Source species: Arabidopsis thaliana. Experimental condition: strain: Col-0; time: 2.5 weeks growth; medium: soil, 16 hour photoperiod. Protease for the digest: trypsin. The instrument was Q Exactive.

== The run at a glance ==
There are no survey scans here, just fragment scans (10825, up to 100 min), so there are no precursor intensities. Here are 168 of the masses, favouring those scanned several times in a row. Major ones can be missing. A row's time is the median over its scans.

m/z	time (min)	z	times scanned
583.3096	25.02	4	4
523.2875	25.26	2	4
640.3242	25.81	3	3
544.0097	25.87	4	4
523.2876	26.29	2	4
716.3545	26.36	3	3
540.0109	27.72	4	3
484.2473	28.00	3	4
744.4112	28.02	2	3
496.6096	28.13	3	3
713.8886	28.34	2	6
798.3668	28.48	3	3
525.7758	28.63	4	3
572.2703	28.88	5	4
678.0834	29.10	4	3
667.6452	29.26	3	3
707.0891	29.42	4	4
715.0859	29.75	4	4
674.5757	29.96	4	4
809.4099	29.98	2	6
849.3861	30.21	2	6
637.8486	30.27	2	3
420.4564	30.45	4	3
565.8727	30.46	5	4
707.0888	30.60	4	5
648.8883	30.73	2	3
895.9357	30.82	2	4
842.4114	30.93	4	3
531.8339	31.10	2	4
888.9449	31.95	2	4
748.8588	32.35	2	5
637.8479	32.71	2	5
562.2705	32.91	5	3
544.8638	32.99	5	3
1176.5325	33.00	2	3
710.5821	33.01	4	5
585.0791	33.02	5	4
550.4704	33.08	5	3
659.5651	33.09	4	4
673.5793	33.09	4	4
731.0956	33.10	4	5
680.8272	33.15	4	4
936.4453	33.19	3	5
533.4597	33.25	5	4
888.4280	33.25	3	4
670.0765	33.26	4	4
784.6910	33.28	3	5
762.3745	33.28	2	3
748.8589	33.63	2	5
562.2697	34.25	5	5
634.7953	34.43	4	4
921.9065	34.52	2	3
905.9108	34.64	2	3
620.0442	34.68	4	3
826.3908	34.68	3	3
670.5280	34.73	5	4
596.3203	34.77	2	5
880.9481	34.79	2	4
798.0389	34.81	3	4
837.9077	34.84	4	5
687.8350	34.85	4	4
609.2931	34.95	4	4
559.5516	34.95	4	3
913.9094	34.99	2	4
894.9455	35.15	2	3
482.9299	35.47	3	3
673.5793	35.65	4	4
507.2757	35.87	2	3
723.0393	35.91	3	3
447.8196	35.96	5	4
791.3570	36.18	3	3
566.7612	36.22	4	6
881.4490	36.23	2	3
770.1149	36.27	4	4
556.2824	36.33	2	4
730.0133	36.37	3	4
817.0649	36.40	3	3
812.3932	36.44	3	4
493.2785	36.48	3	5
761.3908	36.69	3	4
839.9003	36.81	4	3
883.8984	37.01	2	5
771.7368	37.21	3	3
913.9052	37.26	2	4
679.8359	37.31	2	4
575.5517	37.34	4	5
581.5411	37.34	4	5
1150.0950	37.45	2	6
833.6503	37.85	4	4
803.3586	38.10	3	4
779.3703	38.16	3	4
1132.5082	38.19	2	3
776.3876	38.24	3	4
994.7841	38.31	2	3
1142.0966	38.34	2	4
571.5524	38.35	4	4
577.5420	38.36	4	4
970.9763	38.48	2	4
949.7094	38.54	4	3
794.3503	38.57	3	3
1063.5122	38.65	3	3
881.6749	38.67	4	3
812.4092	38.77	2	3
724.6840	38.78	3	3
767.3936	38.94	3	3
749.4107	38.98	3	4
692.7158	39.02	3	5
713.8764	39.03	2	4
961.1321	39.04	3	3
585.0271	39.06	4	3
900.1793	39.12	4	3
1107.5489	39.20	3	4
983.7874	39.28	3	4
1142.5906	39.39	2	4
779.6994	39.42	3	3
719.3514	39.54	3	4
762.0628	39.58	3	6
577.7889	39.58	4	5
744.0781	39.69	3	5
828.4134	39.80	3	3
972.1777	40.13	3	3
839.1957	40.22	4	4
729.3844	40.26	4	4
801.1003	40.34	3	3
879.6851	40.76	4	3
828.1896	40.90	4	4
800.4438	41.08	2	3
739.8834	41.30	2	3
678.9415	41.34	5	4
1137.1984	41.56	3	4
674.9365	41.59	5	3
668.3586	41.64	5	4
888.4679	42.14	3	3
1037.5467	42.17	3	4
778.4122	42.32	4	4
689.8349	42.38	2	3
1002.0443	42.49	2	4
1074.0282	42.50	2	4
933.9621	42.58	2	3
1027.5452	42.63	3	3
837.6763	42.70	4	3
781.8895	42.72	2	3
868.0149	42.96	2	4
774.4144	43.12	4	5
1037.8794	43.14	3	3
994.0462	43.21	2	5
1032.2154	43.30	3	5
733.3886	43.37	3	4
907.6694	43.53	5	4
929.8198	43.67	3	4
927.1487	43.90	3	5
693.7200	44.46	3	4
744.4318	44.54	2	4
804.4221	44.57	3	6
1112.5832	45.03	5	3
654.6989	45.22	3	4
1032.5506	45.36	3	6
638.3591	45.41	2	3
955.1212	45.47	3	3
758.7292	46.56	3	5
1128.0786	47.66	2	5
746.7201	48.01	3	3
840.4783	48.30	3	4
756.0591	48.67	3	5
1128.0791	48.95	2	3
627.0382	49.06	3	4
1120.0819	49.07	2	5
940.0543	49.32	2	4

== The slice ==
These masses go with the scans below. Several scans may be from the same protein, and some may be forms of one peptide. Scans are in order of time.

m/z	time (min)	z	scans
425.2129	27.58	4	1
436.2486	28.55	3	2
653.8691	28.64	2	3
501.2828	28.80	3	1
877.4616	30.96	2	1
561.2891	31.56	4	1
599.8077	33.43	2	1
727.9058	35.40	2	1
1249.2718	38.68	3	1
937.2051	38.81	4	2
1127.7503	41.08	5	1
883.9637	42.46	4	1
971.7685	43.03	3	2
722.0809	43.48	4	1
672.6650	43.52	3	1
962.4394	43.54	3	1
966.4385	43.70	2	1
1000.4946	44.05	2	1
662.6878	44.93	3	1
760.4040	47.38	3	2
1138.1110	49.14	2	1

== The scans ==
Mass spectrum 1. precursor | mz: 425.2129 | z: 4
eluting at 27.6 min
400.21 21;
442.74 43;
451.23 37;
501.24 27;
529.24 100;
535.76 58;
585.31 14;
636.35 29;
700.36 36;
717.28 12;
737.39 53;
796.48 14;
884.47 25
ID: NREEVGEFTK[+57.0215]FER 75%
Matched peaks: 442.74 = y6++, 451.23 = y3, 501.24 = a4, 529.24 = b4, 535.76 = y8++, 585.31 = y9++, 636.35 = y4, 737.39 = y5, 884.47 = y6

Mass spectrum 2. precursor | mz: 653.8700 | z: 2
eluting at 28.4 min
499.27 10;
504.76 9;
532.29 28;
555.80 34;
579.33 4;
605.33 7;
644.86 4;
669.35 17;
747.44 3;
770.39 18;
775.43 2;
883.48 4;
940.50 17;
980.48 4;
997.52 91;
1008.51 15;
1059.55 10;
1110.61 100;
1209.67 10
ID: PVIGGLTHPYPR 99%
Matched peaks: 499.27 = y9++, 532.29 = y4, 555.80 = y10++, 605.33 = y11++, 644.86 = precursor-H2O++, 669.35 = y5, 770.39 = y6, 883.48 = y7, 940.50 = y8, 980.48 = y9-NH3, 997.52 = y9, 1110.61 = y10, 1209.67 = y11

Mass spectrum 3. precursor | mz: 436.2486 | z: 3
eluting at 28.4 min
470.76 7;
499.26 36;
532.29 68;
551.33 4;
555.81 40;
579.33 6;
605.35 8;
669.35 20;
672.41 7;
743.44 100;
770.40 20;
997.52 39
Same neutral mass as scan 2, at another charge and at about the same time. Shared peaks include scan 2's y4, y5, y6, y9, y9++, y10++ and y11++.
ID: PVIGGLTHPYPR 99%
Matched peaks: 470.76 = y8++, 499.26 = y9++, 532.29 = y4, 555.81 = y10++, 605.35 = y11++, 669.35 = y5, 770.40 = y6, 997.52 = y9

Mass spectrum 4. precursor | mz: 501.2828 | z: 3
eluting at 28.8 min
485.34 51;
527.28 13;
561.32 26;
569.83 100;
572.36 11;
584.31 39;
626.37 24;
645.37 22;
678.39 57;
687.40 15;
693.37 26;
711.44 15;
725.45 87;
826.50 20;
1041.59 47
ID: SYLPSQTPE[+14.0157]PLKK 85%
Matched peaks: 485.34 = y4, 569.83 = y10++, 626.37 = y11++, 725.45 = y6, 826.50 = y7, 1041.59 = y9

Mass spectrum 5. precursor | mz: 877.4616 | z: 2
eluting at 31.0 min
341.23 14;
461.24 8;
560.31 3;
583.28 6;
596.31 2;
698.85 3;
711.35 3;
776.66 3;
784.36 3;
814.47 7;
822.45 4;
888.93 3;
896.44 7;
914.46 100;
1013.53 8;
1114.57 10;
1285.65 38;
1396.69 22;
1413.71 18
ID: NLIQGNTVPQEVEQGK 90%
Matched peaks: 461.24 = y4, 560.31 = y5, 822.45 = b8-H2O, 896.44 = y8-H2O, 914.46 = y8, 1013.53 = y9, 1114.57 = y10, 1285.65 = y12, 1396.69 = y13-NH3, 1413.71 = y13

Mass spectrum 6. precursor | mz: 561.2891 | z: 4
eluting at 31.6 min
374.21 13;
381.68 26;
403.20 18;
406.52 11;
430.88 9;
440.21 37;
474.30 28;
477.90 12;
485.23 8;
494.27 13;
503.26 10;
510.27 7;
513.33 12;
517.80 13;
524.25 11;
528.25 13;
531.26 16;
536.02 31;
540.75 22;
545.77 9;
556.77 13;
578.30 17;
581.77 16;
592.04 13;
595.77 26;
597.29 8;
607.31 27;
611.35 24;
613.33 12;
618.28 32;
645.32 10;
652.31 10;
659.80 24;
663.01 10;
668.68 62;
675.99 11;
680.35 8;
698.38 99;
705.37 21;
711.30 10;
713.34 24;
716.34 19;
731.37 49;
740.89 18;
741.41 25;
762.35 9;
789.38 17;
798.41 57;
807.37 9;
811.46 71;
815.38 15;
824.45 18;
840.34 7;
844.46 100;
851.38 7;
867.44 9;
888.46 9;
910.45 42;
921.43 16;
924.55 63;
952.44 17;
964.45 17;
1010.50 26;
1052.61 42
ID: THAISHDAGYHQLISHWLR 99%
Matched peaks: 381.68 = b7++, 440.21 = b12+++, 477.90 = b13+++, 494.27 = y12+++, 510.27 = b5, 517.80 = y8-H2O++, 536.02 = y18++++, 578.30 = y14+++, 595.77 = b11++, 607.31 = y15+++, 611.35 = y4, 652.31 = b17+++, 659.80 = b12++, 668.68 = y17+++, 680.35 = y5-H2O, 698.38 = y5, 705.37 = y11++, 716.34 = b13++, 740.89 = y12++, 762.35 = b7, 798.41 = y13++, 811.46 = y6, 815.38 = b8-H2O, 910.45 = y15++, 924.55 = y7, 1052.61 = y8

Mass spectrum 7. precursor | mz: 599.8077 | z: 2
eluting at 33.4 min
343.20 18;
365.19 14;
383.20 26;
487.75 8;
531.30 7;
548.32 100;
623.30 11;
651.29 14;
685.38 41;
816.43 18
ID: [-17.0265]-QLSAMHPIYR 90%
Matched peaks: 343.20 = y5++, 365.19 = b4-H2O, 383.20 = b4, 487.75 = y8++, 531.30 = y4-NH3, 548.32 = y4, 623.30 = a6, 651.29 = b6, 685.38 = y5, 816.43 = y6

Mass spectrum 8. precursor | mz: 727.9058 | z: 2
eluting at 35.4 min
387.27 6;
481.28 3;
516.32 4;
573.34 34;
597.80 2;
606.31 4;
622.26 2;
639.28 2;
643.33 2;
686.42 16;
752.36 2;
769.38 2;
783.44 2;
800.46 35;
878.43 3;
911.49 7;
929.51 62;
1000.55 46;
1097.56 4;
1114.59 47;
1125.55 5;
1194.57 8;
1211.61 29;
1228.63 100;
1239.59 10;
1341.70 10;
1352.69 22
ID: ILNNAENLGEVLR 99%
Matched peaks: 387.27 = y3, 516.32 = y4, 573.34 = y5, 606.31 = y11-NH3++, 686.42 = y6, 752.36 = b7-NH3, 783.44 = y7-NH3, 800.46 = y7, 929.51 = y8, 1000.55 = y9, 1097.56 = y10-NH3, 1114.59 = y10, 1211.61 = y11-NH3, 1228.63 = y11

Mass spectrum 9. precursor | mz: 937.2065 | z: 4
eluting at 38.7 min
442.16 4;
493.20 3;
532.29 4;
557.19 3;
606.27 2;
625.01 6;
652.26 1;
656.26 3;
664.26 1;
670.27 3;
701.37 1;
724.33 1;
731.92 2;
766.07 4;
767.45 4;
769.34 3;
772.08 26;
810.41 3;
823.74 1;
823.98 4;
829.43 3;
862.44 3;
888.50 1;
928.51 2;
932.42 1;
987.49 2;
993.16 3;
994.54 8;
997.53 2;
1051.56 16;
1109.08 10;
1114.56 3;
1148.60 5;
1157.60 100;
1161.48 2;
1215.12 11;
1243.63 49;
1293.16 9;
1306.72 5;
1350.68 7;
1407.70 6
ID: IYDYDVYNDVGDPDNDPELARPVIGGLTHPYPR 99%
Matched peaks: 442.16 = internal DPDN, 493.20 = internal DYDV, 532.29 = y4, 557.19 = internal YDYD, 625.01 = y17+++, 652.26 = b5-H2O, 670.27 = b5, 701.37 = y19+++, 731.92 = y13++, 767.45 = y14++, 769.34 = b6, 772.08 = y21+++, 810.41 = y22+++, 823.98 = y15++, 829.43 = y23+++, 862.44 = y24+++, 888.50 = y16++, 928.51 = y17-NH3++, 932.42 = b7, 993.16 = y27+++, 994.54 = y18++, 997.53 = y9, 1051.56 = y19++, 1109.08 = y20++, 1148.60 = y21-H2O++, 1157.60 = y21++, 1161.48 = b9, 1215.12 = y22++, 1243.63 = y23++, 1293.16 = y24++, 1306.72 = y12, 1350.68 = y25++, 1407.70 = y26++

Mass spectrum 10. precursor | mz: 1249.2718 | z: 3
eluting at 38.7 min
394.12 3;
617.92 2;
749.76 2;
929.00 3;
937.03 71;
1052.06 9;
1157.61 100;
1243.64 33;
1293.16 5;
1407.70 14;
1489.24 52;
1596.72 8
Same neutral mass as scan 9, in a different charge state and at about the same time. The peaks in common include scan 9's y21++, y23++, y24++ and y26++.
ID: IYDYDVYNDVGDPDNDPELARPVIGGLTHPYPR 60%
Matched peaks: 394.12 = internal DYD, 937.03 = y17++, 1157.61 = y21++, 1243.64 = y23++, 1293.16 = y24++, 1407.70 = y26++, 1489.24 = y27++

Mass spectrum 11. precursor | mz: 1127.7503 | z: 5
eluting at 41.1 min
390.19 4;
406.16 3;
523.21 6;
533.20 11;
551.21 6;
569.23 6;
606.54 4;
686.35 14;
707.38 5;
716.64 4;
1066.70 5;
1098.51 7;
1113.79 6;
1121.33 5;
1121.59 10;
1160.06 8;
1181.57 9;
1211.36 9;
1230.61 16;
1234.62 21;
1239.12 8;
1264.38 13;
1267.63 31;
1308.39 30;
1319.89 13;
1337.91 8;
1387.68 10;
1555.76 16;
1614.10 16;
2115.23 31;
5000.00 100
ID: none found

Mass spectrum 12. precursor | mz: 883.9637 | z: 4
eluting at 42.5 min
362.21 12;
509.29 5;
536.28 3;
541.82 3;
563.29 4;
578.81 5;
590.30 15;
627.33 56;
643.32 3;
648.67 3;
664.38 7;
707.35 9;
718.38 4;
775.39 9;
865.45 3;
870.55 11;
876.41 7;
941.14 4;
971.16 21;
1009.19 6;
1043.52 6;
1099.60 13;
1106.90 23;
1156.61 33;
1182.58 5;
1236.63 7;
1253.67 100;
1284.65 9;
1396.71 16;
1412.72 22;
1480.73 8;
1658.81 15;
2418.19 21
ID: TLFFLSDDSTLRPVAIELTC[+57.0215]PPNINKPQW[+31.9898]K 35%
Matched peaks: 362.21 = b3, 536.28 = internal PPNIN, 578.81 = y9++, 590.30 = y4, 627.33 = y10++, 664.38 = internal PPNINK, 707.35 = y11++, 718.38 = y5, 865.45 = y22+++, 971.16 = y25+++, 1106.90 = y28+++, 1156.61 = y9, 1236.63 = y10-NH3, 1253.67 = y10, 1396.71 = b12, 1412.72 = y24++

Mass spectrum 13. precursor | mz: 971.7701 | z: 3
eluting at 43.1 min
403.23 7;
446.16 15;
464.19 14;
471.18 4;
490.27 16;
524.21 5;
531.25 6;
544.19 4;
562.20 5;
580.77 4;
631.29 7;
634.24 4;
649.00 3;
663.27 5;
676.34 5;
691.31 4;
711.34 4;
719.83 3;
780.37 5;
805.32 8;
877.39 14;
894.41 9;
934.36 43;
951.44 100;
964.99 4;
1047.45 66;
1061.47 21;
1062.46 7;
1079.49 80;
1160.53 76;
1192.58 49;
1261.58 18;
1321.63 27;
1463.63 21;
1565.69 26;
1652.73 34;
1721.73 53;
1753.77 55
ID: HYYPDEELITSDEELQGW[+31.9898]WSEVR 80%; else HYYPDEELITSDEELQGWW[+31.9898]SEVR 10%
Same sequence; the site is what is uncertain.
Matched peaks for the leading candidate: 403.23 = y3, 464.19 = b3, 531.25 = y8-H2O++, 580.77 = b9++, 631.29 = b10++, 676.34 = y5, 805.32 = b6, 877.39 = y14++, 894.41 = y6, 934.36 = b7, 951.44 = y7, 1047.45 = b8, 1061.47 = y8-H2O, 1062.46 = y8-NH3, 1079.49 = y8, 1160.53 = b9, 1192.58 = y9, 1261.58 = b10, 1321.63 = y10, 1463.63 = b12, 1565.69 = y12, 1652.73 = y13, 1721.73 = b14, 1753.77 = y14

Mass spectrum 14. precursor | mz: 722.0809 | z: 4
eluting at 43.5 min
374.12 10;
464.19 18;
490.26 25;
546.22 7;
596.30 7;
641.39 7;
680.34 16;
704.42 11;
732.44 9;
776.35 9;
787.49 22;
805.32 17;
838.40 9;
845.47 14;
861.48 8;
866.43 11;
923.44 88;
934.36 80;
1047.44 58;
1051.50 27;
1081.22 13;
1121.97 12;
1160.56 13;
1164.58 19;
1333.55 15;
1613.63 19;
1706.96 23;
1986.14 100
ID: HYYPDEELITSDEELQGWW[+3.9949]SEVR 40%
Matched peaks: 374.12 = internal DEE, 464.19 = b3, 490.26 = y4, 680.34 = y5, 805.32 = b6, 866.43 = y6, 923.44 = y7, 934.36 = b7, 1047.44 = b8, 1051.50 = y8, 1164.58 = y9

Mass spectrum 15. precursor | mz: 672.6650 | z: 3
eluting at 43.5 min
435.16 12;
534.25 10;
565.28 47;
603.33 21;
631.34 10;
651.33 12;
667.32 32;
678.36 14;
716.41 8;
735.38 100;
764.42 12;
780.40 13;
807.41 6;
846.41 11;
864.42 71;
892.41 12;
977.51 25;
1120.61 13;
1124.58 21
ID: GYITAQEEFLEGITW[+15.9949]SR 35%
Matched peaks: 565.28 = y4, 678.36 = y5, 735.38 = y6, 864.42 = y7, 892.41 = b8, 977.51 = y8, 1124.58 = y9

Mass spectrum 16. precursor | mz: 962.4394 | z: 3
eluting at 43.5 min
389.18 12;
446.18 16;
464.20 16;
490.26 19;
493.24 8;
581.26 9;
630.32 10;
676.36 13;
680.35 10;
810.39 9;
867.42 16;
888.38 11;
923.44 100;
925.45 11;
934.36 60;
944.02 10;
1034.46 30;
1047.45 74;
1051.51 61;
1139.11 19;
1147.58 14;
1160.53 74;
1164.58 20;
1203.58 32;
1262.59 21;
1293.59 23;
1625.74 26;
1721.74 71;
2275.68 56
ID: HYYPDEELITSDEELQGWW[+3.9949]SEVR 35%; else HYYPDEELITSDEELQGW[+3.9949]WSEVR 5%
Same sequence; the site is what is uncertain.
Matched peaks for the leading candidate: 446.18 = b3-H2O, 464.20 = b3, 490.26 = y4, 680.35 = y5, 923.44 = y7, 934.36 = b7, 1034.46 = y8-NH3, 1047.45 = b8, 1051.51 = y8, 1160.53 = b9, 1164.58 = y9, 1721.74 = b14

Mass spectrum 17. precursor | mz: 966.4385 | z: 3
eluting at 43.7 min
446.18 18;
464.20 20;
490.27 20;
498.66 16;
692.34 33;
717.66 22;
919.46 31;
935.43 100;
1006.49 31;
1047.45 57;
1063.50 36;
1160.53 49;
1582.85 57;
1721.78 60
ID: HYYPDEELITSDEELQGWW[+15.9949]SEVR 40%
Matched peaks: 446.18 = b3-H2O, 464.20 = b3, 490.27 = y4, 692.34 = y5, 935.43 = y7, 1047.45 = b8, 1063.50 = y8, 1160.53 = b9

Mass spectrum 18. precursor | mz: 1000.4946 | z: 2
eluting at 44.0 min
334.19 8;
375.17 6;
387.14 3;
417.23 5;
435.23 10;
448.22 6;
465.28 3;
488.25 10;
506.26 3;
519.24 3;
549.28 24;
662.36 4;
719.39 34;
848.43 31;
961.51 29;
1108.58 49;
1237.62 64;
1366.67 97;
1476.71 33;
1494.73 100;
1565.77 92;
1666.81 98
ID: GYITAQEEFLEGITWSR 99%
Matched peaks: 375.17 = internal TWS, 488.25 = b5-H2O, 549.28 = y4, 662.36 = y5, 719.39 = y6, 848.43 = y7, 961.51 = y8, 1108.58 = y9, 1237.62 = y10, 1366.67 = y11, 1476.71 = y12-H2O, 1494.73 = y12, 1565.77 = y13, 1666.81 = y14

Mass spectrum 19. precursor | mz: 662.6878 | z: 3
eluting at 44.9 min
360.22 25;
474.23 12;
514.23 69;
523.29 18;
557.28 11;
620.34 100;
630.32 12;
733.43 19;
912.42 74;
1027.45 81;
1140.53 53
ID: LFVLDYHDLLLPYVNK with an aluminium ion in place of three protons (+23.958 Da) (unlocalised) 40%
Matched peaks: 474.23 = internal PYVN, 514.23 = b8++, 523.29 = y4, 620.34 = y5, 733.43 = y6, 912.42 = b7, 1027.45 = b8, 1140.53 = b9

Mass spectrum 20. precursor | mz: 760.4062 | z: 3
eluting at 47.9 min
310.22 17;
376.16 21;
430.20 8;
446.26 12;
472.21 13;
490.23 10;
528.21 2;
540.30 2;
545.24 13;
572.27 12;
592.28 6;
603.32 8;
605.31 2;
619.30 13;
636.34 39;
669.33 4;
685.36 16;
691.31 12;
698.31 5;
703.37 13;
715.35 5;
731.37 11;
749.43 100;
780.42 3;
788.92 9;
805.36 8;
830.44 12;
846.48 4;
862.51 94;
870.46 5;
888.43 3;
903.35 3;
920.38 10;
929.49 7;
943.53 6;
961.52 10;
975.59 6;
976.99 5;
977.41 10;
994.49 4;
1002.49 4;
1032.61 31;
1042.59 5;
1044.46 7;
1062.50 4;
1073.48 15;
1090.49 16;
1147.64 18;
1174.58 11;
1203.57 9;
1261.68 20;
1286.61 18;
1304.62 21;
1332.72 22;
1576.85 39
ID: LTIPDYPFANDGLILW[+3.9949]DAIK 90%
Matched peaks: 446.26 = y4, 490.23 = internal LW[+3.9949]DA, 540.30 = b5, 545.24 = internal PFAND, 636.34 = y5, 685.36 = b6-H2O, 691.31 = internal PDYPFA, 703.37 = b6, 749.43 = y6, 788.92 = y14++, 862.51 = y7, 870.46 = y15++, 975.59 = y8, 1032.61 = y9, 1147.64 = y10, 1261.68 = y11, 1286.61 = b12-H2O, 1304.62 = b12, 1332.72 = y12, 1576.85 = y14

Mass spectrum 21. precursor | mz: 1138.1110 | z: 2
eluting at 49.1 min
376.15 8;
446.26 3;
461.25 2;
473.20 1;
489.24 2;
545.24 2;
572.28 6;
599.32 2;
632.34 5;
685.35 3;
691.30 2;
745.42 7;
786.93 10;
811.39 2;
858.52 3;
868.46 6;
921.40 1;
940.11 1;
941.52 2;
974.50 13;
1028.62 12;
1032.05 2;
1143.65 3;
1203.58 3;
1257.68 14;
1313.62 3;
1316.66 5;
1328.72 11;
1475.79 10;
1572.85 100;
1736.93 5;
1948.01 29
Compared with scan 20, this peptide measures about 3.99 Da lighter. The peaks in common include scan 20's y4. Moved by the same mass: scan 20's y5 to 632.34, y6 to 745.42, y7 to 858.52, y9 to 1028.62, y10 to 1143.65.
ID: LTIPDYPFANDGLILWDAIK 99%
Matched peaks: 376.15 = internal PDY, 446.26 = y4, 545.24 = internal PFAND, 632.34 = y5, 685.35 = b6-H2O, 745.42 = y6, 786.93 = y14++, 858.52 = y7, 868.46 = y15++, 974.50 = y17++, 1028.62 = y9, 1143.65 = y10, 1257.68 = y11, 1328.72 = y12, 1475.79 = y13, 1572.85 = y14, 1948.01 = y17

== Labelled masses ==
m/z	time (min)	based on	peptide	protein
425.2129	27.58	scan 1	NREEVGEFTK[+57.0215]FER (uncertain)	LOX2, if the peptide is right
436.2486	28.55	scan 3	PVIGGLTHPYPR	LOX2
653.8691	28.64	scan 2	PVIGGLTHPYPR	LOX2
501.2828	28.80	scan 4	SYLPSQTPE[+14.0157]PLKK	LOX2
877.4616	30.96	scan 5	NLIQGNTVPQEVEQGK	TMN7
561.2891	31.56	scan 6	THAISHDAGYHQLISHWLR	LOX2
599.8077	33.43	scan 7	[-17.0265]-QLSAMHPIYR	LOX2
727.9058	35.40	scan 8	ILNNAENLGEVLR	TMN7
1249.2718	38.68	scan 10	IYDYDVYNDVGDPDNDPELARPVIGGLTHPYPR (uncertain)	LOX2, if the peptide is right
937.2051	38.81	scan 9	IYDYDVYNDVGDPDNDPELARPVIGGLTHPYPR	LOX2
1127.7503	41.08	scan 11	unlabelled	-
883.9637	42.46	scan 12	TLFFLSDDSTLRPVAIELTC[+57.0215]PPNINKPQW[+31.9898]K (only a guess)	LOX2, if the peptide is right
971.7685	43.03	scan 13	HYYPDEELITSDEELQGW[+31.9898]WSEVR (site uncertain)	LOX2
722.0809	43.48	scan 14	HYYPDEELITSDEELQGWW[+3.9949]SEVR (only a guess)	LOX2, if the peptide is right
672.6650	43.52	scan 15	GYITAQEEFLEGITW[+15.9949]SR (only a guess)	LOX2, if the peptide is right
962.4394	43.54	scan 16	HYYPDEELITSDEELQGWW[+3.9949]SEVR (only a guess)	LOX2, if the peptide is right
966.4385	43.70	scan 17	HYYPDEELITSDEELQGWW[+15.9949]SEVR (only a guess)	LOX2, if the peptide is right
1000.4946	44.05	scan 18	GYITAQEEFLEGITWSR	LOX2
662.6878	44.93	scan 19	LFVLDYHDLLLPYVNK plus an aluminium ion in place of three protons (+23.958 Da), site not determined (only a guess)	LOX2, if the peptide is right
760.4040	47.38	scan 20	LTIPDYPFANDGLILW[+3.9949]DAIK	LOX2
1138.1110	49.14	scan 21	LTIPDYPFANDGLILWDAIK	LOX2

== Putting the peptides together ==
- Scans 2, 3, 4, 6, 7, 9, 13, 18, 20 and 21: 8 peptides of Lipoxygenase 2, chloroplastic (LOX2, P38418). These scans cover residues 77-93, 202-214, 240-272, 539-557, 572-581, 659-678 and 687-709 of its 896 residues. Scans 1, 10, 12, 14, 15, 16, 17 and 19 may belong here too.
- Scans 5 and 8: 2 peptides of Transmembrane 9 superfamily member 7 (TMN7, Q9LIC2). These scans cover residues 73-85 and 230-245 of its 641 residues.